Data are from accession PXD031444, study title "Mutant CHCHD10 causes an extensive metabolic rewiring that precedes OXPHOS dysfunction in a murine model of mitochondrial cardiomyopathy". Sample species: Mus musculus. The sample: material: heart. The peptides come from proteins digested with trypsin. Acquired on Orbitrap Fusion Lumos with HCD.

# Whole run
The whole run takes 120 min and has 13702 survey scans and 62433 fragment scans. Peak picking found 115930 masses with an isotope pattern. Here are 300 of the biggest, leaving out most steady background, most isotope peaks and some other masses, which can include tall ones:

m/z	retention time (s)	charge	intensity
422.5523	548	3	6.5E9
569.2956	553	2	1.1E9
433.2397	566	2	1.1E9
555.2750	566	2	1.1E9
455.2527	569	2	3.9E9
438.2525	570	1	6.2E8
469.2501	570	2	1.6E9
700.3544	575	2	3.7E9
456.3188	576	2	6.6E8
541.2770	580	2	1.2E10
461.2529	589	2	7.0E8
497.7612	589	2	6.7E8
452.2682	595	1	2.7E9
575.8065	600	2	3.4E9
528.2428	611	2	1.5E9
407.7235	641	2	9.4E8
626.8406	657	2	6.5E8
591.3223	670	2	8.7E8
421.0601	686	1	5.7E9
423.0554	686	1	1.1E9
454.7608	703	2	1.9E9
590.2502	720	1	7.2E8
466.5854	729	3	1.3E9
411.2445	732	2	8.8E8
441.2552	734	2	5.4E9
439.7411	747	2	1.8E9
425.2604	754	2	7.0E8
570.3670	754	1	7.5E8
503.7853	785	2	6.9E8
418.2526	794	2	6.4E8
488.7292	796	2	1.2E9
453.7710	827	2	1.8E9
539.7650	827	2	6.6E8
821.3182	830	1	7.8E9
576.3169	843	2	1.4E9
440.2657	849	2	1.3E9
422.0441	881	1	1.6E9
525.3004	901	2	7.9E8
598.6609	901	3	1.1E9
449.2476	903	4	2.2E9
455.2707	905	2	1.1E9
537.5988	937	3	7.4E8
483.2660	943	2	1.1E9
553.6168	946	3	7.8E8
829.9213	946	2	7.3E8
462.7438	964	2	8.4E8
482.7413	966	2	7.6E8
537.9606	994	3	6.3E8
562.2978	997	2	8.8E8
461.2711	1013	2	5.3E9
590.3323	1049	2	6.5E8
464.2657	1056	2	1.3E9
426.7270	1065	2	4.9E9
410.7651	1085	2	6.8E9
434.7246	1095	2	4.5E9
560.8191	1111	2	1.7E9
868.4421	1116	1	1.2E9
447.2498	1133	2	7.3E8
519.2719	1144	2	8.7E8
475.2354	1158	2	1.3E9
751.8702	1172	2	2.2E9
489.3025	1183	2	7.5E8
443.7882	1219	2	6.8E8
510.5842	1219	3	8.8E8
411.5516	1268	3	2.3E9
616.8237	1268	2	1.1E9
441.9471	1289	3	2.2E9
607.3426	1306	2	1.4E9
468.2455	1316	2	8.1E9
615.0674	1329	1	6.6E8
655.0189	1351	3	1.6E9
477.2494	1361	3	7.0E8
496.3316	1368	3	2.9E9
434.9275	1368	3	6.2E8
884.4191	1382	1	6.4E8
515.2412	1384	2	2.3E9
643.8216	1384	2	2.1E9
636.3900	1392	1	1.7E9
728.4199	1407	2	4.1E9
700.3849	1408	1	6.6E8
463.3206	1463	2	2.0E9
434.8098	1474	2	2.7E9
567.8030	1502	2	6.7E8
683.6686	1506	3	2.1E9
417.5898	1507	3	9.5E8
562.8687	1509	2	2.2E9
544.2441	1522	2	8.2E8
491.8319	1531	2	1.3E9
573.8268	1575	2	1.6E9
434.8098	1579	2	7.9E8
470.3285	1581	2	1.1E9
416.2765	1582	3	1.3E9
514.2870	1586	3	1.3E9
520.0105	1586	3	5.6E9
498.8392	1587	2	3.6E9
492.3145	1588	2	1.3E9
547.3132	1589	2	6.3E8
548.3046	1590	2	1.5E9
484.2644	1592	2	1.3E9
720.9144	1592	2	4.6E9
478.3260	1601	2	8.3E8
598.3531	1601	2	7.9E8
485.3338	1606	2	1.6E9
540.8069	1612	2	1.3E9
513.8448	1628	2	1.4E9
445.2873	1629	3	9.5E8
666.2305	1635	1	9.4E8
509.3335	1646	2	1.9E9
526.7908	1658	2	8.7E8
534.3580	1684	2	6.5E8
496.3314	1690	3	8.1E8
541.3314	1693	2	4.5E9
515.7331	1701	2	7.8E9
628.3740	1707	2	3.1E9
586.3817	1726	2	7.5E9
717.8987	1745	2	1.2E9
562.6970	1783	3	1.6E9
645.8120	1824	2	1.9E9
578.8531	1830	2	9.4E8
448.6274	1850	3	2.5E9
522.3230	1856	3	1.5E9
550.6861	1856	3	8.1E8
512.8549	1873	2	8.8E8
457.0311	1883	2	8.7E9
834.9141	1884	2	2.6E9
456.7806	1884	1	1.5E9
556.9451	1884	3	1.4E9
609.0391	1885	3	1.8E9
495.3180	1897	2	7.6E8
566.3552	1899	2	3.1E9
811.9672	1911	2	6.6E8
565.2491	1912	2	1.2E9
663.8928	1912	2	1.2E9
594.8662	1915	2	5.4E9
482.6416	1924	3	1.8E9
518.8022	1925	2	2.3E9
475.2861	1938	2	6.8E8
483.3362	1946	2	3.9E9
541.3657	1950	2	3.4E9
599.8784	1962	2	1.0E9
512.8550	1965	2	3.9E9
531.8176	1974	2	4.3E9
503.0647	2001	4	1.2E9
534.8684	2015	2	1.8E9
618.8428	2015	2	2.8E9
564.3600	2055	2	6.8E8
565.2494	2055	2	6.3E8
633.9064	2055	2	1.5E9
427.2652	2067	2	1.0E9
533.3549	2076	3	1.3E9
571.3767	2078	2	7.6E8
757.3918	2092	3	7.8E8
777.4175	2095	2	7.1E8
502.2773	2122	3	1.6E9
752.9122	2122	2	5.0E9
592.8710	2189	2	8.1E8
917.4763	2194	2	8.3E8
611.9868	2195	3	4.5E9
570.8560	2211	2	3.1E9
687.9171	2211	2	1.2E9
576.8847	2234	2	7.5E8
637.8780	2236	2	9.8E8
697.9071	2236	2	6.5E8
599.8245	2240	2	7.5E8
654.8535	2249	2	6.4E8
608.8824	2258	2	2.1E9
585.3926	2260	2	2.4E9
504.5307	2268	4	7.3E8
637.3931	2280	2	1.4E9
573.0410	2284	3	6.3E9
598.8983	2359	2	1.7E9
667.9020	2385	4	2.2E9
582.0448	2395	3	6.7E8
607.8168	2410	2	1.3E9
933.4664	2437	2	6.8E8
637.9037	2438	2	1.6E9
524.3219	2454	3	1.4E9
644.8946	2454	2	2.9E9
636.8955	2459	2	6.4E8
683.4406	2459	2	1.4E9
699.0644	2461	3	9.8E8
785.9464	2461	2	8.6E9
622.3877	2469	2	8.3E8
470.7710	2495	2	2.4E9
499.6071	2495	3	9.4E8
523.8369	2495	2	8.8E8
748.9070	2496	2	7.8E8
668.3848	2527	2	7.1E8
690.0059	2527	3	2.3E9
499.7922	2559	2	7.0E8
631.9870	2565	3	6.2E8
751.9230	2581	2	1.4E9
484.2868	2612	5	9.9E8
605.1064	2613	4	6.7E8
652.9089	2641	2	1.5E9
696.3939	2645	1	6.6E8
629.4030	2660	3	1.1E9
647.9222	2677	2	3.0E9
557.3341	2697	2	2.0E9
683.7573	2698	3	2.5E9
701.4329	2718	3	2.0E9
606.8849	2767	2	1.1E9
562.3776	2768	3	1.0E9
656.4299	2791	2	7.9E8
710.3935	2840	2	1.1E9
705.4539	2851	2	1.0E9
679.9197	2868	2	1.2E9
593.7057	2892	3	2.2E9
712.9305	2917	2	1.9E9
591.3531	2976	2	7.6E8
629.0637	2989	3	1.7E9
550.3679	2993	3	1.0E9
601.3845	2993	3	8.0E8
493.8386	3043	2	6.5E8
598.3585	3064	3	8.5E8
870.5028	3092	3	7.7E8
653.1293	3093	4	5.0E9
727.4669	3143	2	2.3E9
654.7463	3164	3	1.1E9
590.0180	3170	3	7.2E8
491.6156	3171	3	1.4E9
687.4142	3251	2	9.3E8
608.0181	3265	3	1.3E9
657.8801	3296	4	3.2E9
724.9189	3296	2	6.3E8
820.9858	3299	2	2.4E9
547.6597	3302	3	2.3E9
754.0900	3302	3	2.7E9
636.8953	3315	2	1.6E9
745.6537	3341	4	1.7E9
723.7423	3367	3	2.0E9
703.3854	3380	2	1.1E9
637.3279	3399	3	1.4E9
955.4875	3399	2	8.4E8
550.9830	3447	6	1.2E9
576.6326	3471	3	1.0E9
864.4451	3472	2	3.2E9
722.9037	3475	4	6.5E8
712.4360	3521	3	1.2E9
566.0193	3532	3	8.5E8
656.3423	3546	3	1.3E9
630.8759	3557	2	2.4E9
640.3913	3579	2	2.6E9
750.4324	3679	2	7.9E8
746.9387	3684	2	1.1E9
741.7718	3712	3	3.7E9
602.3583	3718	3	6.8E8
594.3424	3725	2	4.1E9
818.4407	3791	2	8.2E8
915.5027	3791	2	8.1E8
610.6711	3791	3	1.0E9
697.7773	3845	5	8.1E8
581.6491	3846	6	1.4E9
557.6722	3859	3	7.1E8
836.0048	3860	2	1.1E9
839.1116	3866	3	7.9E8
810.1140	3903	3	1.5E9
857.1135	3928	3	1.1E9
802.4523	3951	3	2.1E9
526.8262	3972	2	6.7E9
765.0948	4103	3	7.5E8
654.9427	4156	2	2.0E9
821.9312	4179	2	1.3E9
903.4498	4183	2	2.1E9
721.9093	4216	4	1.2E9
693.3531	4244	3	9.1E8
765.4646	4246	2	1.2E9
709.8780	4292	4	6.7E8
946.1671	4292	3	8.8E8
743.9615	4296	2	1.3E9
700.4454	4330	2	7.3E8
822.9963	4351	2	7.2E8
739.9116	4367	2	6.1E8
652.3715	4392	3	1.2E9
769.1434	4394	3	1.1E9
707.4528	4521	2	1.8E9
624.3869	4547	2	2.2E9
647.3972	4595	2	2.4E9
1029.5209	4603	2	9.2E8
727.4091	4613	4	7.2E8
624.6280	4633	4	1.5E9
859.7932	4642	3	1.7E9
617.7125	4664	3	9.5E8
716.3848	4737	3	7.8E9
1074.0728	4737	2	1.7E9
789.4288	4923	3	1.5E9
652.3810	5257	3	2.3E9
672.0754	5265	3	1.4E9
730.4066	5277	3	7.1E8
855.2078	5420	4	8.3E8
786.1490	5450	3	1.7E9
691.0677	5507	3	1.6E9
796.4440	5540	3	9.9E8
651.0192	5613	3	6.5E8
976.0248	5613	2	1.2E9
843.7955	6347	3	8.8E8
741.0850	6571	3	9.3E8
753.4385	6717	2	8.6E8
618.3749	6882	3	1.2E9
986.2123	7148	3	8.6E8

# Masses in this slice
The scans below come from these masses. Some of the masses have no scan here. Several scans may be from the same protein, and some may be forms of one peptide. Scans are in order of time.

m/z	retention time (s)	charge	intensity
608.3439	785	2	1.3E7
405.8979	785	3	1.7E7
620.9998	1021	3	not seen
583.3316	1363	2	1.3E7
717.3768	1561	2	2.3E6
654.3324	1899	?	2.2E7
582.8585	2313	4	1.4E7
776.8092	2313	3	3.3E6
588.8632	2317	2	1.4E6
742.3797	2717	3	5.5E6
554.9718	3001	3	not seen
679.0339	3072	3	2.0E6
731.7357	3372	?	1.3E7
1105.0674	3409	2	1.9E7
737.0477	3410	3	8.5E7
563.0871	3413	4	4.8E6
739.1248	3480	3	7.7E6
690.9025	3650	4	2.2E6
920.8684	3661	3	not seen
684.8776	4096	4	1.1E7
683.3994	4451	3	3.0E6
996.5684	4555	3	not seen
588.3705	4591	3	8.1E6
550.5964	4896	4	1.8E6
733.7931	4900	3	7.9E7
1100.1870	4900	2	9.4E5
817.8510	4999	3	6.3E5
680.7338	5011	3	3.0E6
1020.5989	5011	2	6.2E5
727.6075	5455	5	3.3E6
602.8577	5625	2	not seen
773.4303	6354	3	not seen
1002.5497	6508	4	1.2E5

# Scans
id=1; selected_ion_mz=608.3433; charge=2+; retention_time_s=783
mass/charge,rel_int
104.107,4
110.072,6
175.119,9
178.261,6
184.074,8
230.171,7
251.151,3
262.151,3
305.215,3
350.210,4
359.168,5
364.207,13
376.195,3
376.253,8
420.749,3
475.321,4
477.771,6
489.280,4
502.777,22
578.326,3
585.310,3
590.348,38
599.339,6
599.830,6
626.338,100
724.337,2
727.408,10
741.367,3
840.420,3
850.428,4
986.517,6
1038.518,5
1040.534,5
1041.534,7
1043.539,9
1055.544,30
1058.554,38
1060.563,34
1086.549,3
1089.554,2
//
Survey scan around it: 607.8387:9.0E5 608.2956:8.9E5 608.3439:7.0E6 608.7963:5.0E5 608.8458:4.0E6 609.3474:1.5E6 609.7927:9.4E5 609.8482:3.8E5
Labelled peaks: [(110.072, "imm H"), (175.119, "y1"), (251.151, "int. HI"), (262.151, "y2"), (305.215, "whole tag"), (359.168, "y3-NH3"), (364.207, "b4(2+)"), (376.195, "y3"), (376.253, "b1"), (420.749, "b5(2+)"), (475.321, "b2"), (477.771, "b6(2+)"), (489.280, "y4"), (590.348, "b3"), (599.339, "precursor-H2O(2+)"), (599.830, "precursor-NH3(2+)"), (626.338, "y5"), (724.337, "y6-NH3"), (727.408, "b4"), (741.367, "y6")]
Proposed sequence: [+304.2071]-AVDHINSR
Assignment confidence: 99%
Source protein: Gamma-enolase (Eno2, P17183)

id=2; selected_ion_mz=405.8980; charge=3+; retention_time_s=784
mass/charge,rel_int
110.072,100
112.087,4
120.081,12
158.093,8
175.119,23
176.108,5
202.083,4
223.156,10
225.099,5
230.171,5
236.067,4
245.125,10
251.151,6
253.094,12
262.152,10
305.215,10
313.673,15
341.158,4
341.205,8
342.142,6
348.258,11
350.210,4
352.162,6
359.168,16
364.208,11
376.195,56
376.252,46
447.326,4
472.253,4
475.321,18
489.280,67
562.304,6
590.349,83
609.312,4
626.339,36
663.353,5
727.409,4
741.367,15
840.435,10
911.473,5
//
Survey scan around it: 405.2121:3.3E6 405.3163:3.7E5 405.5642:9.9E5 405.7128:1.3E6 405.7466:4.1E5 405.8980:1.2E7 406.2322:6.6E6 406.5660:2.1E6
The same neutral mass as scan 1, in a different charge state and at about the same time. Recurring here: that scan's b4, b4(2+), y1, y2, y3, y4, y5 and y6.
Labelled peaks: [(110.072, "imm H"), (112.087, "imm R-NH3"), (158.093, "y1-NH3"), (175.119, "y1"), (202.083, "int. NS"), (223.156, "int. HI-CO"), (225.099, "int. DH-CO"), (245.125, "y2-NH3"), (251.151, "int. HI"), (253.094, "int. DH"), (262.152, "y2"), (305.215, "whole tag"), (313.673, "y5(2+)"), (348.258, "a1"), (352.162, "int. VDH"), (359.168, "y3-NH3"), (364.208, "b4(2+)"), (376.195, "y3"), (376.252, "b1"), (447.326, "a2"), (472.253, "y4-NH3"), (475.321, "b2"), (489.280, "y4"), (590.349, "b3"), (609.312, "y5-NH3"), (626.339, "y5"), (727.409, "b4"), (741.367, "y6"), (840.435, "y7")]
Proposed sequence: [+304.2071]-AVDHINSR
Assignment confidence: 99%
Source protein: Gamma-enolase (Eno2, P17183)

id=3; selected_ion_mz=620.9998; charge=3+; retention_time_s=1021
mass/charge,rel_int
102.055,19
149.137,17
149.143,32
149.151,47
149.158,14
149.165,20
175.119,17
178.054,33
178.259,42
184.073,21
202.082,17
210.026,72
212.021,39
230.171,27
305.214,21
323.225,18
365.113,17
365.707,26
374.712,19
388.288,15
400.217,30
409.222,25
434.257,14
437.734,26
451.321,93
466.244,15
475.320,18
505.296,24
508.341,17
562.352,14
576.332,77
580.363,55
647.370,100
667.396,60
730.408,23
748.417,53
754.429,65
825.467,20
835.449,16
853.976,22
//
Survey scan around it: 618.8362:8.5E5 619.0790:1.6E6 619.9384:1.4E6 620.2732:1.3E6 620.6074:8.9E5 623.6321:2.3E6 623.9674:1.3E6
Labelled peaks: [(102.055, "imm E"), (184.073, "int. SGG-H2O"), (202.082, "int. SGG"), (305.214, "whole tag"), (434.257, "b1"), (451.321, "y1"), (505.296, "b2"), (562.352, "y2-H2O"), (576.332, "b3"), (580.363, "y2"), (647.370, "b4"), (667.396, "y3"), (730.408, "b5-H2O"), (748.417, "b5"), (754.429, "y4"), (825.467, "y5"), (835.449, "b6")]
Proposed sequence: [+304.2071]-EAAATSGGSASSEK[+304.2071]
Assignment confidence: 99%
Source protein: Electron transfer flavoprotein subunit alpha, mitochondrial (Etfa, Q99LC5)

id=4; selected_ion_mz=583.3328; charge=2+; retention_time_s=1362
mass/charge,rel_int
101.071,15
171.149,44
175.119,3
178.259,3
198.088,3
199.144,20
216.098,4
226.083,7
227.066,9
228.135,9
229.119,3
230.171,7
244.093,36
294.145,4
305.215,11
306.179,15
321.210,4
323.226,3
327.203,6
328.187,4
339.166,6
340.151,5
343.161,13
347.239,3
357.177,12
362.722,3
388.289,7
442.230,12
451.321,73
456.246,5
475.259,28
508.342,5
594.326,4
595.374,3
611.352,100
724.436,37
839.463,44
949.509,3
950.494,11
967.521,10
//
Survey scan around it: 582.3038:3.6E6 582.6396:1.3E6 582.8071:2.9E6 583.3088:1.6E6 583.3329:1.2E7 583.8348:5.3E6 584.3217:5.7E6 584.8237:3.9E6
Labelled peaks: [(101.071, "imm Q"), (171.149, "a2"), (199.144, "b2"), (216.098, "int. QD-CO"), (228.135, "int. VQ"), (229.119, "int. DL"), (244.093, "int. QD"), (305.215, "whole tag"), (327.203, "b3"), (343.161, "int. VQD"), (357.177, "int. QDL"), (442.230, "b4"), (451.321, "y1"), (456.246, "int. VQDL"), (475.259, "y5-H2O(2+)"), (594.326, "y2-NH3"), (611.352, "y2"), (724.436, "y3"), (839.463, "y4"), (949.509, "y5-H2O"), (950.494, "y5-NH3"), (967.521, "y5")]
Proposed sequence: VVQDLC[+57.0215]K[+304.2071]
Assignment confidence: 99%
Source protein: Electron transfer flavoprotein subunit alpha, mitochondrial (Etfa, Q99LC5)

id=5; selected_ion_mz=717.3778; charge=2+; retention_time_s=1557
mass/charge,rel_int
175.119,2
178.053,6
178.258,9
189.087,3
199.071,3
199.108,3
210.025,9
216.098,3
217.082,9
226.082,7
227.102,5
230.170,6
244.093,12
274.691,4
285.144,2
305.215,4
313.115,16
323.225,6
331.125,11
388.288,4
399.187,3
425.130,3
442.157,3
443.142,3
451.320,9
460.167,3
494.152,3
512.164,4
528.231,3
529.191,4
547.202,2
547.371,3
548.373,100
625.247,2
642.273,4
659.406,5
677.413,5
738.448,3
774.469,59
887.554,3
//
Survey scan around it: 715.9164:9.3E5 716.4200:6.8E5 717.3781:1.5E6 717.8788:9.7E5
Labelled peaks: [(189.087, "a2"), (199.071, "b2-H2O"), (199.108, "int. PE-CO"), (216.098, "int. EN-CO"), (217.082, "b2"), (226.082, "int. EN-H2O"), (227.102, "int. PE"), (244.093, "int. EN"), (305.215, "whole tag"), (313.115, "b3-H2O"), (331.125, "b3"), (442.157, "b4-H2O"), (443.142, "b4-NH3"), (451.320, "y1"), (460.167, "b4"), (529.191, "b5-H2O"), (547.202, "b5"), (548.373, "y2"), (642.273, "b6-H2O"), (659.406, "y3-H2O"), (677.413, "y3"), (774.469, "y4"), (887.554, "y5")]
Proposed sequence: SENESLPEPK[+304.2071]
Assignment confidence: 99%
Source protein: MICOS complex subunit Mic27 (Apool, Q78IK4)

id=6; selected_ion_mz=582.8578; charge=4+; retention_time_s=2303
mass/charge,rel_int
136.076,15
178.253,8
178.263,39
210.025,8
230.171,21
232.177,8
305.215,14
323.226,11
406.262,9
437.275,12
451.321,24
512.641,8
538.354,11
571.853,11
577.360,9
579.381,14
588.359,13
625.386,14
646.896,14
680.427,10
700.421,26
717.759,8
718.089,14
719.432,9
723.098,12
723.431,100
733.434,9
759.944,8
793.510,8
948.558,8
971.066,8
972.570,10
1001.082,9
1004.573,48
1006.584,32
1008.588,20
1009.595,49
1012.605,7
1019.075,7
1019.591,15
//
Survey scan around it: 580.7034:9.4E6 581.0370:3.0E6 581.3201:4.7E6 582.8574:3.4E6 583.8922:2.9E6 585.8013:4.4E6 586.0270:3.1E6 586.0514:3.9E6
Labelled peaks: [(305.215, "whole tag"), (437.275, "b6(3+)"), (451.321, "y1"), (512.641, "b8(3+)"), (577.360, "b5(2+)"), (579.381, "y3"), (588.359, "y8(2+)"), (646.896, "b6-NH3(2+)"), (680.427, "y4"), (759.944, "b8-NH3(2+)"), (793.510, "y5")]
Proposed sequence: [+304.2071]-LTK[+304.2071]SDRPELTGAK[+304.2071]
Assignment confidence: 99%
Source protein: Electron transfer flavoprotein subunit alpha, mitochondrial (Etfa, Q99LC5)

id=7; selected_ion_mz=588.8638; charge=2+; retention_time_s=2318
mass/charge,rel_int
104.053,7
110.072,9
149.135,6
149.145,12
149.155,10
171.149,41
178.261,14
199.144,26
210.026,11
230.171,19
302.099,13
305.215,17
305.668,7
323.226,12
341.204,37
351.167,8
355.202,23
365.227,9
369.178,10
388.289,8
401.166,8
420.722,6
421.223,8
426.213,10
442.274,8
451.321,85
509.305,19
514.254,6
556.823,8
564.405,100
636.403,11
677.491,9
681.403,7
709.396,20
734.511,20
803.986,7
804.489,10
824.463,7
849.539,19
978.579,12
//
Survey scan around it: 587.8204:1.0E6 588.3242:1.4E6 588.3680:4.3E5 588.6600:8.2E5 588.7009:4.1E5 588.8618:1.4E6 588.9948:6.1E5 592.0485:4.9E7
Labelled peaks: [(171.149, "a2"), (199.144, "b2"), (302.099, "int. EDG"), (305.215, "whole tag"), (401.166, "int. VEDG"), (451.321, "y1"), (564.405, "y2"), (677.491, "y3"), (734.511, "y4"), (849.539, "y5"), (978.579, "y6")]
Proposed sequence: VVEDGILK[+304.2071]
Assignment confidence: 99%
Source protein: Catenin alpha-1 (Ctnna1, P26231)

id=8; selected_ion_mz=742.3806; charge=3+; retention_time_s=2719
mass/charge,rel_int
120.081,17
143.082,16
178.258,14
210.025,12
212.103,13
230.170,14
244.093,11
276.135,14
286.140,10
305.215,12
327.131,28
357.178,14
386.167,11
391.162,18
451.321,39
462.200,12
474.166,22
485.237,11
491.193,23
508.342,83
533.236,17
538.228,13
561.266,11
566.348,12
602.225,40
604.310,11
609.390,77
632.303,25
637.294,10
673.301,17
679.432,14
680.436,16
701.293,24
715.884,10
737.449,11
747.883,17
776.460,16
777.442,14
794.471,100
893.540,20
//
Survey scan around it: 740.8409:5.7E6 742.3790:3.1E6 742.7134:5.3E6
Labelled peaks: [(120.081, "imm F"), (143.082, "b2"), (212.103, "int. PN"), (244.093, "int. DAG"), (276.135, "int. AGF"), (286.140, "int. AVD"), (305.215, "whole tag"), (327.131, "int. PND"), (357.178, "b4"), (391.162, "int. DAGF"), (451.321, "y1"), (474.166, "int. PNDM[+15.9949]"), (485.237, "b6"), (508.342, "y2"), (602.225, "int. PNDM[+15.9949]Q"), (604.310, "a7"), (609.390, "y3"), (632.303, "b7"), (701.293, "int. PNDM[+15.9949]QV"), (715.884, "y11-CH4SO(2+)"), (737.449, "y4"), (747.883, "y11(2+)"), (776.460, "y5-H2O"), (777.442, "y5-NH3"), (794.471, "y5"), (893.540, "y6")]
Proposed sequence: AAVDAGFVPNDM[+15.9949]QVGQTGK[+304.2071]
Assignment confidence: 90%
Could also be: AAVDAGFVP[+15.9949]NDMQVGQTGK[+304.2071] (10%)
Same sequence; the site is what is uncertain.
Source protein: Electron transfer flavoprotein subunit alpha, mitochondrial (Etfa, Q99LC5)

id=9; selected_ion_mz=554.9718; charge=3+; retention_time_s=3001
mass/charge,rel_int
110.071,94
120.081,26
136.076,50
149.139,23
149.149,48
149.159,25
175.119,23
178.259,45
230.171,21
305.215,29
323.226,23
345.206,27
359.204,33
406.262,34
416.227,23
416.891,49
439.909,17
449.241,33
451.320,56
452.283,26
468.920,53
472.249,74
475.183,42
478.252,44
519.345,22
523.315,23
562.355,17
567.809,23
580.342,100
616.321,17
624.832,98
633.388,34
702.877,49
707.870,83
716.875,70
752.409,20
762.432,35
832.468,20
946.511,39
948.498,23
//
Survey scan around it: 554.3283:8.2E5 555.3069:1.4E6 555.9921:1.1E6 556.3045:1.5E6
Labelled peaks: [(110.071, "imm H"), (120.081, "imm F"), (305.215, "whole tag"), (359.204, "b4(2+)"), (416.227, "b5(2+)"), (452.283, "b1"), (523.315, "b2"), (567.809, "b7(2+)"), (580.342, "b3"), (616.321, "b8-NH3(2+)"), (624.832, "b8(2+)"), (707.870, "b10-H2O(2+)"), (716.875, "b10(2+)"), (832.468, "y7"), (946.511, "y8")]
Proposed sequence: [+304.2071]-FAGHNFRNPSVL
Assignment confidence: 99%
Source protein: Gamma-enolase (Eno2, P17183)

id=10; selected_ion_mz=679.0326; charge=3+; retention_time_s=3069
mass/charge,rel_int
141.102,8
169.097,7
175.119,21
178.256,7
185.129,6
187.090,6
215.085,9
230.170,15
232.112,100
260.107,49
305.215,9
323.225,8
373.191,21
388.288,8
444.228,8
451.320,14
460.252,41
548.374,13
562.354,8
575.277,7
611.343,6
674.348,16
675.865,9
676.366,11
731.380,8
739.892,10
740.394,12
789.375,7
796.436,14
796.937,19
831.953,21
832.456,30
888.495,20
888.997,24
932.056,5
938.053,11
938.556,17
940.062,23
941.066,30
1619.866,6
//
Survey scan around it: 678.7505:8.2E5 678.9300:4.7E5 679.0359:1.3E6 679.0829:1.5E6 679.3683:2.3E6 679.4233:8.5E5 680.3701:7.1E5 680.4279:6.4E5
Labelled peaks: [(175.119, "y1"), (185.129, "int. IA"), (232.112, "a2"), (260.107, "b2"), (305.215, "whole tag"), (373.191, "b3"), (444.228, "b4"), (460.252, "y4"), (562.354, "int. EK[+304.2071]"), (575.277, "y5"), (611.343, "y8(2+)"), (674.348, "y6"), (675.865, "y9(2+)"), (676.366, "y9(2+) isotope"), (731.380, "y10-NH3(2+)"), (739.892, "y10(2+)"), (740.394, "y10(2+) isotope"), (789.375, "y7"), (796.436, "y11(2+)"), (796.937, "y11(2+) isotope"), (831.953, "y12(2+)"), (832.456, "y12(2+) isotope"), (888.495, "y13(2+)"), (888.997, "y13(2+) isotope")]
Proposed sequence: C[+57.0215]VIALQEK[+304.2071]DVDGLDR
Assignment confidence: 99%
Source protein: Catenin alpha-1 (Ctnna1, P26231)

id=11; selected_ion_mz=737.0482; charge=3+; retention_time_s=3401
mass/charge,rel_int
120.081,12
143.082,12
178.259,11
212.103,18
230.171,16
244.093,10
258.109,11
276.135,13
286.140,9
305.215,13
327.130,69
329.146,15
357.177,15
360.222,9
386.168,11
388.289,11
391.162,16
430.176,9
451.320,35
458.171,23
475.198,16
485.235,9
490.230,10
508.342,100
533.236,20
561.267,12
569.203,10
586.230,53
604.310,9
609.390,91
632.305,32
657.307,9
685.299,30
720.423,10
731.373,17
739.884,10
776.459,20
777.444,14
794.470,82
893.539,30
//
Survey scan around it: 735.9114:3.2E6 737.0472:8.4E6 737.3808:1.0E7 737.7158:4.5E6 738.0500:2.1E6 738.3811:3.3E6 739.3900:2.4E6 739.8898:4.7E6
Relative to scan 8, the neutral mass is about 16.00 Da lighter. Shared peaks include that scan's b4, b6, b7, y1, y2, y3, y5 and y6. Moved by the same mass, divided by the ion's charge: scan 8's y11(2+) to 739.884.
Labelled peaks: [(120.081, "imm F"), (143.082, "b2"), (212.103, "int. PN"), (244.093, "int. DAG"), (276.135, "int. AGF"), (286.140, "int. AVD"), (305.215, "whole tag"), (327.130, "int. PND"), (357.177, "b4"), (360.222, "y4-H2O(2+)"), (391.162, "int. DAGF"), (451.320, "y1"), (458.171, "int. PNDM"), (485.235, "b6"), (508.342, "y2"), (586.230, "int. PNDMQ"), (604.310, "a7"), (609.390, "y3"), (632.305, "b7"), (685.299, "int. PNDMQV"), (720.423, "y4-NH3"), (731.373, "b8"), (739.884, "y11(2+)"), (776.459, "y5-H2O"), (777.444, "y5-NH3"), (794.470, "y5"), (893.539, "y6")]
Proposed sequence: AAVDAGFVPNDMQVGQTGK[+304.2071]
Assignment confidence: 99%
Source protein: Electron transfer flavoprotein subunit alpha, mitochondrial (Etfa, Q99LC5)

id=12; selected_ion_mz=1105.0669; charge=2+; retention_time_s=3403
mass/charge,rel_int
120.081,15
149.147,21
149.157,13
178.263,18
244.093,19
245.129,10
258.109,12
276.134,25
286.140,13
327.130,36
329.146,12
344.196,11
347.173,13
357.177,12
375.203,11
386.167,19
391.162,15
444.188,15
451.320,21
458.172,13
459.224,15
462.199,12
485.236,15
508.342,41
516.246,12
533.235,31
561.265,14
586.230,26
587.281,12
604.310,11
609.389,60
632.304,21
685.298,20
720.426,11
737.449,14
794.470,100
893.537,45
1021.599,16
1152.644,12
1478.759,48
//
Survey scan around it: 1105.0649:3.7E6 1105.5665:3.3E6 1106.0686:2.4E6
Same neutral mass as scan 11, in a different charge state and at about the same time. Shared peaks include scan 11's b4, b6, b7, y1, y2, y3, y5 and y6.
Labelled peaks: [(120.081, "imm F"), (244.093, "int. DAG"), (276.134, "int. AGF"), (286.140, "int. AVD"), (327.130, "int. PND"), (344.196, "int. FVP"), (357.177, "b4"), (375.203, "int. AGFV"), (391.162, "int. DAGF"), (451.320, "y1"), (458.172, "int. PNDM"), (485.236, "b6"), (508.342, "y2"), (586.230, "int. PNDMQ"), (604.310, "a7"), (609.389, "y3"), (632.304, "b7"), (685.298, "int. PNDMQV"), (720.426, "y4-NH3"), (737.449, "y4"), (794.470, "y5"), (893.537, "y6"), (1021.599, "y7"), (1152.644, "y8"), (1478.759, "y11")]
Proposed sequence: AAVDAGFVPNDMQVGQTGK[+304.2071]
Assignment confidence: 98%
Source protein: Electron transfer flavoprotein subunit alpha, mitochondrial (Etfa, Q99LC5)

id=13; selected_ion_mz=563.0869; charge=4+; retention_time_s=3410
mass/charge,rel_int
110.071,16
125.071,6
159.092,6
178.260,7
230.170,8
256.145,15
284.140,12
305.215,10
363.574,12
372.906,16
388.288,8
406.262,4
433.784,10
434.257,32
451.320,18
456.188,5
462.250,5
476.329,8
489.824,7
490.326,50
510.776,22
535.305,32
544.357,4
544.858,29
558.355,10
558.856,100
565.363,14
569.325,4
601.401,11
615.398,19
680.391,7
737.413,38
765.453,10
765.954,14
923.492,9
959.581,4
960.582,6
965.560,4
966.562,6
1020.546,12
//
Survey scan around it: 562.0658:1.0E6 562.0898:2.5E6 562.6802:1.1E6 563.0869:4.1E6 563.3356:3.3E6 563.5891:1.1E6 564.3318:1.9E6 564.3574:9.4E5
Labelled peaks: [(110.071, "imm H"), (159.092, "imm W"), (256.145, "int. PW-CO"), (284.140, "int. PW"), (305.215, "whole tag"), (372.906, "b4(3+)"), (406.262, "a1"), (433.784, "b2(2+)"), (434.257, "b1"), (451.320, "y1"), (456.188, "int. PWGD"), (462.250, "y5(2+)"), (490.326, "b3(2+)"), (510.776, "y6(2+)"), (558.856, "b4(2+)"), (565.363, "y2"), (615.398, "b5(2+)"), (680.391, "y3"), (737.413, "y4"), (923.492, "y5"), (1020.546, "y6")]
Proposed sequence: [+304.2071]-EK[+304.2071]LHIPWGDNK[+304.2071]
Assignment confidence: 99%
Source protein: Guanine nucleotide-binding protein subunit alpha-13 (Gna13, P27601)

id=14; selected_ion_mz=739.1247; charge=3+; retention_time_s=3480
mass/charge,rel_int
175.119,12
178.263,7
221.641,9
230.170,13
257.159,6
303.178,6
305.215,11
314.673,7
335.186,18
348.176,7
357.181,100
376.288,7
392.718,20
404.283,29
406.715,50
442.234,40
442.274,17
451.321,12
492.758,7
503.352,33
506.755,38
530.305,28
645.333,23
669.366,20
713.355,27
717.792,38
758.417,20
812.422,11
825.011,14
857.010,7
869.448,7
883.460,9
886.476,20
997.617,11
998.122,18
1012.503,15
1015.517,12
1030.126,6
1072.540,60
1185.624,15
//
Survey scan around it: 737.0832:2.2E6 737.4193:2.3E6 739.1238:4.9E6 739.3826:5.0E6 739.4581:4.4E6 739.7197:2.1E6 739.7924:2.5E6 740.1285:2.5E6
Labelled peaks: [(305.215, "whole tag"), (376.288, "a1"), (404.283, "b1"), (451.321, "y1"), (503.352, "b2"), (717.792, "precursor-CH4SO(3+)"), (825.011, "y9-CH4SO(2+)"), (857.010, "y9(2+)")]
Proposed sequence: [+304.2071]-VVPEM[+15.9949]TEILK[+304.2071]K[+304.2071]
Assignment confidence: 90%
Source protein: Electron transfer flavoprotein subunit alpha, mitochondrial (Etfa, Q99LC5)

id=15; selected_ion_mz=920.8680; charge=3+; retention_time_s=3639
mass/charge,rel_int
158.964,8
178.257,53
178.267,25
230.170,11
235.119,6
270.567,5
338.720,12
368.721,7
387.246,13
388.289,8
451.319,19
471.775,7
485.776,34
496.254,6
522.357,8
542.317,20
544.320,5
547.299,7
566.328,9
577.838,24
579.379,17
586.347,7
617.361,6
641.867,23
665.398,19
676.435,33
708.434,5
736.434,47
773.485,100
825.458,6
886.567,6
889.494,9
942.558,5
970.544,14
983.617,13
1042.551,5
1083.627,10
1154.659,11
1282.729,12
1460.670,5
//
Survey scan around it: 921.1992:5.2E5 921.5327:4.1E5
Labelled peaks: [(235.119, "int. PH"), (338.720, "y4(2+)"), (387.246, "y5(2+)"), (451.319, "y1"), (485.776, "b6(2+)"), (496.254, "int. PVGNQ"), (522.357, "y2"), (542.317, "b7(2+)"), (547.299, "int. PHLAQ"), (566.328, "b2"), (577.838, "b8(2+)"), (579.379, "y3"), (641.867, "b9(2+)"), (665.398, "b3"), (676.435, "y4"), (708.434, "a4"), (736.434, "b4"), (773.485, "y5"), (825.458, "b13(2+)"), (886.567, "y6"), (889.494, "b14(2+)"), (970.544, "b6"), (983.617, "y7"), (1083.627, "b7"), (1154.659, "b8"), (1282.729, "b9")]
Proposed sequence: [+304.2071]-NFVAPHLAQPVGNQPLPPGAK[+304.2071]
Assignment confidence: 98%
Source protein: FAST kinase domain-containing protein 4 (Tbrg4, Q91YM4)

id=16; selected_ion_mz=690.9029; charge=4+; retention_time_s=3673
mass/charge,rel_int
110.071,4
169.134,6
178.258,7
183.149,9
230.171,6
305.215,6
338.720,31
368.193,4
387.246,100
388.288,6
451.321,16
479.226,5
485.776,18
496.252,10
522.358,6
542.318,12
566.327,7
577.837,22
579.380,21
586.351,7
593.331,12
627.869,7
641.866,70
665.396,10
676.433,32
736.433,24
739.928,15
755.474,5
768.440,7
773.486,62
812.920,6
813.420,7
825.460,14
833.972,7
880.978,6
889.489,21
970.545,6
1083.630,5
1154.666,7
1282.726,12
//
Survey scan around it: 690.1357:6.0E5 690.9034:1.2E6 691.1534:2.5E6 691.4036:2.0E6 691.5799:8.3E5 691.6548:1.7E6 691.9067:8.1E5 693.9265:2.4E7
Same neutral mass as scan 15, in a different charge state. Recurring here: scan 15's b14(2+), y1, y2, y3, y4, y4(2+), y5 and y5(2+).
Labelled peaks: [(110.071, "imm H"), (305.215, "whole tag"), (338.720, "y4(2+)"), (368.193, "int. PVGN"), (387.246, "y5(2+)"), (451.321, "y1"), (485.776, "b6(2+)"), (496.252, "int. PVGNQ"), (522.358, "y2"), (542.318, "b7(2+)"), (566.327, "b2"), (577.837, "b8(2+)"), (579.380, "y3"), (641.866, "b9(2+)"), (665.396, "b3"), (676.433, "y4"), (736.433, "b4"), (739.928, "b11(2+)"), (768.440, "b12(2+)"), (773.486, "y5"), (825.460, "b13(2+)"), (880.978, "b14-NH3(2+)"), (889.489, "b14(2+)"), (970.545, "b6"), (1083.630, "b7"), (1154.666, "b8"), (1282.726, "b9")]
Proposed sequence: [+304.2071]-NFVAPHLAQPVGNQPLPPGAK[+304.2071]
Assignment confidence: 99%
Source protein: FAST kinase domain-containing protein 4 (Tbrg4, Q91YM4)

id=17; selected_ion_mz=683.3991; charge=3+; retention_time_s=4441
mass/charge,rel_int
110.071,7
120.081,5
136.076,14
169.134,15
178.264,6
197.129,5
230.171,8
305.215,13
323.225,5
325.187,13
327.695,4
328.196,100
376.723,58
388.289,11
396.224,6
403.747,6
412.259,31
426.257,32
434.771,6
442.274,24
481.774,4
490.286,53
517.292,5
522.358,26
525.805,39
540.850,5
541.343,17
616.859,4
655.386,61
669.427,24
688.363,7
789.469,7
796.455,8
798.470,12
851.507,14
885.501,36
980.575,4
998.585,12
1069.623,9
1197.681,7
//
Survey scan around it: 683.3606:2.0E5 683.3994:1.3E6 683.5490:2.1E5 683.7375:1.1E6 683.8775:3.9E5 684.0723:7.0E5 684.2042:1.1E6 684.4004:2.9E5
Labelled peaks: [(110.071, "imm H"), (120.081, "imm F"), (169.134, "int. PV-CO"), (197.129, "int. PV"), (305.215, "whole tag"), (325.187, "int. PVQ"), (328.196, "b3(2+)"), (376.723, "b4(2+)"), (396.224, "int. PVQA"), (412.259, "int. VQAL"), (426.257, "b5(2+)"), (442.274, "b1"), (481.774, "b6-NH3(2+)"), (490.286, "b6(2+)"), (517.292, "b7-NH3(2+)"), (522.358, "y2"), (525.805, "b7(2+)"), (541.343, "b2"), (616.859, "b9-H2O(2+)"), (655.386, "b3"), (669.427, "y3"), (796.455, "int. SEFK[+304.2071]"), (798.470, "y4"), (851.507, "b5"), (885.501, "y5"), (980.575, "y6-H2O"), (998.585, "y6"), (1069.623, "y7"), (1197.681, "y8")]
Proposed sequence: [+304.2071]-HVNPVQALSEFK[+304.2071]A
Assignment confidence: 99%
Source protein: Catenin alpha-1 (Ctnna1, P26231)

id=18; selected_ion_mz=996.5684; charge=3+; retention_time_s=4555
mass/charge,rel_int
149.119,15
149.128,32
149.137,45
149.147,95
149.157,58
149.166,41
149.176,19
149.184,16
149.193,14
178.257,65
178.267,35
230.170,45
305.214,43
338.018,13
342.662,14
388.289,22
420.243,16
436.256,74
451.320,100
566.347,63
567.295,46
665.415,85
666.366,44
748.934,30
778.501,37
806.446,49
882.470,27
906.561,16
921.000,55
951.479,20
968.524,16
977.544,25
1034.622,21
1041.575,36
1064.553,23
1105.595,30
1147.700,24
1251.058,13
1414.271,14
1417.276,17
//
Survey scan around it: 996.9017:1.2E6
Labelled peaks: [(305.214, "whole tag"), (436.256, "b1"), (451.320, "y1"), (566.347, "y2"), (567.295, "b2"), (665.415, "y3"), (666.366, "b3"), (748.934, "b8(2+)"), (778.501, "y4"), (806.446, "b9(2+)"), (906.561, "y5"), (921.000, "b11(2+)"), (951.479, "b6"), (977.544, "b12(2+)"), (1034.622, "y6"), (1041.575, "b13(2+)"), (1064.553, "b7"), (1105.595, "b14(2+)"), (1147.700, "y7")]
Proposed sequence: [+304.2071]-MMVGNNLK[+304.2071]DTQLQQIVDK[+304.2071]
Assignment confidence: 99%
Source protein: Calcineurin subunit B type 1 (Ppp3r1, Q63810)

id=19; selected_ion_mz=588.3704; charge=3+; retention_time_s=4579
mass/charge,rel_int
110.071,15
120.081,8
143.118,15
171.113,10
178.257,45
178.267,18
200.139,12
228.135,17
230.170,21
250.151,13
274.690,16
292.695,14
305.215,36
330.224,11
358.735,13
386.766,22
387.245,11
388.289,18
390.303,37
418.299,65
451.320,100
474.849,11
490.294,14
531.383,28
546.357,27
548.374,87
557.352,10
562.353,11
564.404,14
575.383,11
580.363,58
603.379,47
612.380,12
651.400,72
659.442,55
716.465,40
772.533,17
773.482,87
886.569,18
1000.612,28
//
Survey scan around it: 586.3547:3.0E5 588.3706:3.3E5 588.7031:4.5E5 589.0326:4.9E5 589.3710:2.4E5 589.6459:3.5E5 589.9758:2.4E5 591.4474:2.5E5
Labelled peaks: [(228.135, "int. GAV"), (274.690, "y2(2+)"), (305.215, "whole tag"), (390.303, "a1"), (418.299, "b1"), (451.320, "y1"), (546.357, "b2"), (548.374, "y2"), (659.442, "b3"), (772.533, "b4")]
Proposed sequence: [+304.2071]-LQLLESGAVPK[+304.2071]
Assignment confidence: 99%
Source protein: Spastin (Spast, A0A3B2WC92)
Likely interfering peptide: [+304.2071]-QGLLGINIAEK[+304.2071] (3+, m/z 588.70): b2 490.294, y2 580.363, b3 603.379, y3 651.400, b4 716.465, b5 773.482, b6 886.569, b7 1000.612

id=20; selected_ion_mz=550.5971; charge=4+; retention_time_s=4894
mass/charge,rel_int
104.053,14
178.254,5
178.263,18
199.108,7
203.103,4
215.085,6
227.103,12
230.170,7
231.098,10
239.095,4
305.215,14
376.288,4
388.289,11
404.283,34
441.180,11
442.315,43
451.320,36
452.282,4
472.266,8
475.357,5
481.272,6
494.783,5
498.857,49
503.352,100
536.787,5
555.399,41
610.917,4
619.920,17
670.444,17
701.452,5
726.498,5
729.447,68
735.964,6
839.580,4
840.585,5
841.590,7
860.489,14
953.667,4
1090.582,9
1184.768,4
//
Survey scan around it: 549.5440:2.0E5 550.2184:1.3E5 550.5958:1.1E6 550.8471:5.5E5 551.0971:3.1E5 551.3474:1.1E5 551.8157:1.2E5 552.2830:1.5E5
Compared with scan 14, the neutral mass is about 15.99 Da lighter. Shared peaks include that scan's b1, b2 and y1.
Labelled peaks: [(104.053, "imm M"), (199.108, "int. PE-CO"), (203.103, "int. TE-CO"), (227.103, "int. PE"), (231.098, "int. TE"), (305.215, "whole tag"), (376.288, "a1"), (404.283, "b1"), (442.315, "y2(2+)"), (451.320, "y1"), (475.357, "a2"), (498.857, "y3(2+)"), (503.352, "b2"), (555.399, "y4(2+)"), (610.917, "y5-H2O(2+)"), (619.920, "y5(2+)"), (670.444, "y6(2+)"), (701.452, "a4"), (729.447, "b4"), (735.964, "y7(2+)"), (860.489, "b5"), (1090.582, "b7")]
Proposed sequence: [+304.2071]-VVPEMTEILK[+304.2071]K[+304.2071]
Assignment confidence: 99%
Source protein: Electron transfer flavoprotein subunit alpha, mitochondrial (Etfa, Q99LC5)

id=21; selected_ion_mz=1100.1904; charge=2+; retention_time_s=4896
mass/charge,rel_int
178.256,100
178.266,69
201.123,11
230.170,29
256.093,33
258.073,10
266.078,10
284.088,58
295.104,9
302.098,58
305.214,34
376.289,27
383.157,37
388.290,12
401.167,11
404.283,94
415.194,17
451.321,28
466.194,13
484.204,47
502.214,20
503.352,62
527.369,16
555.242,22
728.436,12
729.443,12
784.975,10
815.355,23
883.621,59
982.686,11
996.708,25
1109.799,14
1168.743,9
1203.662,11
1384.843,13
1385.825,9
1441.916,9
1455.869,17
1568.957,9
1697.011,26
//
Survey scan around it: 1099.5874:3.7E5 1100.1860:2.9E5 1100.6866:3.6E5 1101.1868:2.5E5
Same neutral mass as scan 20, at another charge and at about the same time. Recurring here: scan 20's b1, b2, b4 and y1.
Labelled peaks: [(305.214, "whole tag"), (376.289, "a1"), (404.283, "b1"), (451.321, "y1"), (503.352, "b2"), (729.443, "b4"), (883.621, "y2"), (996.708, "y3"), (1109.799, "y4"), (1203.662, "b8"), (1697.011, "y9")]
Proposed sequence: [+304.2071]-VVPEMTEILK[+304.2071]K[+304.2071]
Assignment confidence: 99%
Source protein: Electron transfer flavoprotein subunit alpha, mitochondrial (Etfa, Q99LC5)

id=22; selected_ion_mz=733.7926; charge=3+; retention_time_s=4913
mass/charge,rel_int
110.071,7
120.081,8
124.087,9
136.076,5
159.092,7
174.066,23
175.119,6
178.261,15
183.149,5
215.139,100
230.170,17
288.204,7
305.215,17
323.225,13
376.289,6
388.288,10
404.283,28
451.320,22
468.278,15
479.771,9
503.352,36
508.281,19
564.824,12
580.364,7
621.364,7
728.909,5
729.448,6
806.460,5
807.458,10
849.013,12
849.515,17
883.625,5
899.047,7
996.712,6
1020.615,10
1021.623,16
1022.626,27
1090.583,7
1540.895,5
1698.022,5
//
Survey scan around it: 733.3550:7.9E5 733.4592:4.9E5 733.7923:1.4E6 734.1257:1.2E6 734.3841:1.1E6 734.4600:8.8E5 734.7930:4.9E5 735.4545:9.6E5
The same neutral mass as scan 20, in a different charge state and at about the same time. Shared peaks include that scan's b1, b2, b4, b7 and y1.
Labelled peaks: [(305.215, "whole tag"), (376.289, "a1"), (404.283, "b1"), (451.320, "y1"), (503.352, "b2"), (729.448, "b4"), (849.013, "y9(2+)"), (849.515, "y9(2+) isotope"), (883.625, "y2"), (996.712, "y3"), (1090.583, "b7")]
Proposed sequence: [+304.2071]-VVPEMTEILK[+304.2071]K[+304.2071]
Assignment confidence: 99%
Source protein: Electron transfer flavoprotein subunit alpha, mitochondrial (Etfa, Q99LC5)

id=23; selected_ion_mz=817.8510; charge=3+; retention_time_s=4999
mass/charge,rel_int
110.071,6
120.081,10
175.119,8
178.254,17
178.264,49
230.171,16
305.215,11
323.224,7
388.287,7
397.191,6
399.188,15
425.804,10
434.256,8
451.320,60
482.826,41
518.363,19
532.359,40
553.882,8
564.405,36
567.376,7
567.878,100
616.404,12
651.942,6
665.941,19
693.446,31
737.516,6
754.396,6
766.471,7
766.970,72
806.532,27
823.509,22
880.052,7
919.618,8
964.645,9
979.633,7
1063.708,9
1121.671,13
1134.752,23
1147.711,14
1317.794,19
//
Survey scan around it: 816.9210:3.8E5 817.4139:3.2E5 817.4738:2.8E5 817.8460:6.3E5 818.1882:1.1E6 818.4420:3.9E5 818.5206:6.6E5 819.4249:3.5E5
Labelled peaks: [(305.215, "whole tag"), (399.188, "int. PVSD"), (425.804, "b2(2+)"), (451.320, "y1"), (482.826, "b3(2+)"), (532.359, "b4(2+)"), (564.405, "y2"), (567.878, "b5(2+)"), (616.404, "b6(2+)"), (665.941, "b7(2+)"), (693.446, "y3"), (737.516, "b1"), (766.970, "b9(2+)"), (806.532, "y4"), (823.509, "b10(2+)"), (880.052, "b11(2+)"), (919.618, "y5"), (964.645, "b3"), (1063.708, "b4"), (1121.671, "y7"), (1134.752, "b5"), (1317.794, "y9")]
Proposed sequence: [+304.2071]-K[+304.2071]LNVAPVSDIIEIK[+304.2071]
Assignment confidence: 99%
Source protein: Electron transfer flavoprotein subunit alpha, mitochondrial (Etfa, Q99LC5)

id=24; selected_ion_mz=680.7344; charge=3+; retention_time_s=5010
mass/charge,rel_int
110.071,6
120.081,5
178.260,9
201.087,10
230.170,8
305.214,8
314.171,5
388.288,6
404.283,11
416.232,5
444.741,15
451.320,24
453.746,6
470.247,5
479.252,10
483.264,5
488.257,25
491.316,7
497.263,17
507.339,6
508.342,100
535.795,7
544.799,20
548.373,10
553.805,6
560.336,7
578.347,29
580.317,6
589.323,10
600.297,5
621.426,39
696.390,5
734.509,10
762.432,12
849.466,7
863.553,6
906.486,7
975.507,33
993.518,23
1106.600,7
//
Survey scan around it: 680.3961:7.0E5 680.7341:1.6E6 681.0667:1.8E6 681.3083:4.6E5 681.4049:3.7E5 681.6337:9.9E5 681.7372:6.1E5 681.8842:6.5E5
Labelled peaks: [(201.087, "int. AE"), (305.214, "whole tag"), (314.171, "int. LAE"), (404.283, "b1"), (451.320, "y1"), (491.316, "b2"), (508.342, "y2"), (560.336, "b3-H2O"), (578.347, "b3"), (621.426, "y3"), (734.509, "y4"), (762.432, "b5"), (849.466, "b6"), (863.553, "y5"), (906.486, "b7"), (975.507, "b8-H2O"), (993.518, "b8"), (1106.600, "b9")]
Proposed sequence: [+304.2071]-VSSPSSGSLAELLGK[+304.2071]
Assignment confidence: 99%
Source protein: FAST kinase domain-containing protein 4 (Tbrg4, Q91YM4)

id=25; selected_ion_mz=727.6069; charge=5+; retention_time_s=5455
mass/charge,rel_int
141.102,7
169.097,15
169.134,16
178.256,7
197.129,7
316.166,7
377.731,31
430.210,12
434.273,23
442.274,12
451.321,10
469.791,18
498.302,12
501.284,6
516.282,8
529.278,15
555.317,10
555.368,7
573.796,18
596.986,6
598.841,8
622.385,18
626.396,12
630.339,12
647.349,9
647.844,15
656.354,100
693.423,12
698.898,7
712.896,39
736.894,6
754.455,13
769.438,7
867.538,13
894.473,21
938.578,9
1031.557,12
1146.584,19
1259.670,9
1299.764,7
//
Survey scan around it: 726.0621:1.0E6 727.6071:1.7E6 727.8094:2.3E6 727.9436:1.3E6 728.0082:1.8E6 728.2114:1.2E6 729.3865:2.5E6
Labelled peaks: [(141.102, "int. PA-CO"), (169.097, "int. PA"), (169.134, "int. PV-CO"), (197.129, "int. PV"), (316.166, "int. PAF"), (377.731, "b4(2+)"), (430.210, "int. PAFN"), (434.273, "b5(2+)"), (442.274, "b1"), (451.321, "y1"), (469.791, "b6(2+)"), (498.302, "b7(2+)"), (516.282, "y8(2+)"), (529.278, "int. PAFNV"), (573.796, "y9(2+)"), (598.841, "b9(2+)"), (622.385, "y3"), (626.396, "b3"), (630.339, "y10(2+)"), (647.349, "b10-H2O(2+)"), (647.844, "b10-NH3(2+)"), (656.354, "b10(2+)"), (693.423, "y4"), (712.896, "b11(2+)"), (736.894, "y12(2+)"), (754.455, "b4"), (769.438, "b12(2+)"), (867.538, "b5"), (894.473, "y15(2+)"), (938.578, "b6"), (1031.557, "y8"), (1146.584, "y9"), (1259.670, "y10")]
Proposed sequence: [+304.2071]-HIAQLAGNSDLILPVPAFNVIN[+0.9840]GGSHAGNK[+304.2071]
Assignment confidence: 99%
Source protein: Gamma-enolase (Eno2, P17183)

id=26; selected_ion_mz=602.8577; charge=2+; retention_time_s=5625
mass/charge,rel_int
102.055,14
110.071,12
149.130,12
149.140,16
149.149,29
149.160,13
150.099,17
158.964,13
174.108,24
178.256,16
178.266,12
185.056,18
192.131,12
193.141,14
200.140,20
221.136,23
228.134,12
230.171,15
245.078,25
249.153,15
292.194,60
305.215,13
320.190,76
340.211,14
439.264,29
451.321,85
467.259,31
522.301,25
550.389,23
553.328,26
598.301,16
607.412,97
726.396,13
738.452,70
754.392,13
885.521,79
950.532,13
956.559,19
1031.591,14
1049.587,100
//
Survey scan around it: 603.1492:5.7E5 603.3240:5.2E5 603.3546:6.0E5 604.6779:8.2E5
Labelled peaks: nothing assigned
Proposed sequence: not identified

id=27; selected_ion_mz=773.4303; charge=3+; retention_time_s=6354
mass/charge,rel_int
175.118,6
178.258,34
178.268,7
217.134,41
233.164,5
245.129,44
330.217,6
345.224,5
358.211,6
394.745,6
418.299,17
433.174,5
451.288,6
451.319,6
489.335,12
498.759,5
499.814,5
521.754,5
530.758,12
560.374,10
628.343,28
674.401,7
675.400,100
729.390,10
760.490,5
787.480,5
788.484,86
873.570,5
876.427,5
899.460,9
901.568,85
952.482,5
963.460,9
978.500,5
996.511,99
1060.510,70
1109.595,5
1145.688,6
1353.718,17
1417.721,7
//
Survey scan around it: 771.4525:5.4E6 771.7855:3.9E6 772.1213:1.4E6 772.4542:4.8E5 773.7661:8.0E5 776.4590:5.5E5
Labelled peaks: [(175.118, "y1"), (217.134, "int. PF-CO"), (245.129, "int. PF"), (345.224, "y3"), (358.211, "int. LPF"), (418.299, "b1"), (433.174, "int. PSM[+15.9949]T"), (489.335, "b2"), (498.759, "y10-CH4SO(2+)"), (521.754, "y10-H2O(2+)"), (530.758, "y10(2+)"), (560.374, "b3"), (628.343, "y6"), (675.400, "b4"), (729.390, "y7"), (760.490, "a5"), (788.484, "b5"), (873.570, "a6"), (876.427, "y8"), (899.460, "y9-CH4SO"), (901.568, "b6"), (963.460, "y9"), (996.511, "y10-CH4SO"), (1060.510, "y10"), (1109.595, "y11-CH4SO"), (1145.688, "b8"), (1353.718, "y13-CH4SO"), (1417.721, "y13")]
Proposed sequence: [+304.2071]-LAADLLPFIPSM[+15.9949]TPGEVAR
Assignment confidence: 99%
Source protein: FAST kinase domain-containing protein 4 (Tbrg4, Q91YM4)

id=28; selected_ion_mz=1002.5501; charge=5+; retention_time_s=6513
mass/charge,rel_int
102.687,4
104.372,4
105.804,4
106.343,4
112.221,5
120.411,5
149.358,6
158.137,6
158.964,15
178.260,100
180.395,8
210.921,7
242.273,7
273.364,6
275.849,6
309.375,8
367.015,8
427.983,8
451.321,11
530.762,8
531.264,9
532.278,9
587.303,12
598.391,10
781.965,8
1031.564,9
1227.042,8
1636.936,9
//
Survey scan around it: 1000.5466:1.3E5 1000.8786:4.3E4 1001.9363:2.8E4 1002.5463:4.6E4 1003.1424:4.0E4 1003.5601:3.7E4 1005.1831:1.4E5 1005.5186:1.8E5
Labelled peaks: nothing assigned
Proposed sequence: no reliable match

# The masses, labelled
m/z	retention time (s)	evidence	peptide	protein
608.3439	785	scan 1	[+304.2071]-AVDHINSR	Eno2
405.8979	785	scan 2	[+304.2071]-AVDHINSR	Eno2
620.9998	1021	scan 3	[+304.2071]-EAAATSGGSASSEK[+304.2071]	Etfa
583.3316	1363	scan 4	VVQDLC[+57.0215]K[+304.2071]	Etfa
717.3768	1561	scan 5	SENESLPEPK[+304.2071]	Apool
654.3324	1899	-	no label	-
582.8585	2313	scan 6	[+304.2071]-LTK[+304.2071]SDRPELTGAK[+304.2071]	Etfa
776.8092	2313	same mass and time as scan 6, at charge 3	[+304.2071]-LTK[+304.2071]SDRPELTGAK[+304.2071]	Etfa
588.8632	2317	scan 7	VVEDGILK[+304.2071]	Ctnna1
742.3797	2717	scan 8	AAVDAGFVPNDM[+15.9949]QVGQTGK[+304.2071] (site uncertain)	Etfa
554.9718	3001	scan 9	[+304.2071]-FAGHNFRNPSVL	Eno2
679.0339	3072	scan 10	C[+57.0215]VIALQEK[+304.2071]DVDGLDR	Ctnna1
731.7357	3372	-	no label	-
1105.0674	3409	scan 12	AAVDAGFVPNDMQVGQTGK[+304.2071]	Etfa
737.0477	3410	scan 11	AAVDAGFVPNDMQVGQTGK[+304.2071]	Etfa
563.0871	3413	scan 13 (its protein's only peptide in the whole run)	[+304.2071]-EK[+304.2071]LHIPWGDNK[+304.2071]	Gna13 (rests on one peptide)
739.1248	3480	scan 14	[+304.2071]-VVPEM[+15.9949]TEILK[+304.2071]K[+304.2071]	Etfa
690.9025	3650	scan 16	[+304.2071]-NFVAPHLAQPVGNQPLPPGAK[+304.2071]	Tbrg4
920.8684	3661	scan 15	[+304.2071]-NFVAPHLAQPVGNQPLPPGAK[+304.2071]	Tbrg4
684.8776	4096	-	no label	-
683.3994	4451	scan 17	[+304.2071]-HVNPVQALSEFK[+304.2071]A	Ctnna1
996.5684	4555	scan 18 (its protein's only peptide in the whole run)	[+304.2071]-MMVGNNLK[+304.2071]DTQLQQIVDK[+304.2071]	Ppp3r1 (rests on one peptide)
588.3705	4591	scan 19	[+304.2071]-LQLLESGAVPK[+304.2071]	Spast
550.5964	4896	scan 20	[+304.2071]-VVPEMTEILK[+304.2071]K[+304.2071]	Etfa
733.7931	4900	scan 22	[+304.2071]-VVPEMTEILK[+304.2071]K[+304.2071]	Etfa
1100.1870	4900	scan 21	[+304.2071]-VVPEMTEILK[+304.2071]K[+304.2071]	Etfa
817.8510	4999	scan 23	[+304.2071]-K[+304.2071]LNVAPVSDIIEIK[+304.2071]	Etfa
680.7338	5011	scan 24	[+304.2071]-VSSPSSGSLAELLGK[+304.2071]	Tbrg4
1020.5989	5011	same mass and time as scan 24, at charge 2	[+304.2071]-VSSPSSGSLAELLGK[+304.2071]	Tbrg4
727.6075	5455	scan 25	[+304.2071]-HIAQLAGNSDLILPVPAFNVIN[+0.9840]GGSHAGNK[+304.2071]	Eno2
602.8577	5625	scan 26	no label	-
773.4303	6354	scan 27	[+304.2071]-LAADLLPFIPSM[+15.9949]TPGEVAR	Tbrg4
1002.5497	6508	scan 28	no label	-

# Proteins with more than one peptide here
- Scans 1, 2, 9 and 25: 3 peptides of Gamma-enolase (Eno2, P17183). These scans cover residues 65-72, 133-162 and 423-434 of its 434 residues.
- Scans 3, 4, 6, 8, 11, 12, 14, 20, 21, 22 and 23: 6 peptides of Electron transfer flavoprotein subunit alpha, mitochondrial (Etfa, Q99LC5). These scans cover residues 63-69, 126-139, 174-187, 204-216, 250-268 and 322-332 of its 333 residues.
- Scans 7, 10 and 17: 3 peptides of Catenin alpha-1 (Ctnna1, P26231). These scans cover residues 156-163, 526-540 and 890-902 of its 906 residues.
- Scans 15, 16, 24 and 27: 3 peptides of FAST kinase domain-containing protein 4 (Tbrg4, Q91YM4). These scans cover residues 43-57, 314-332 and 538-558 of its 630 residues.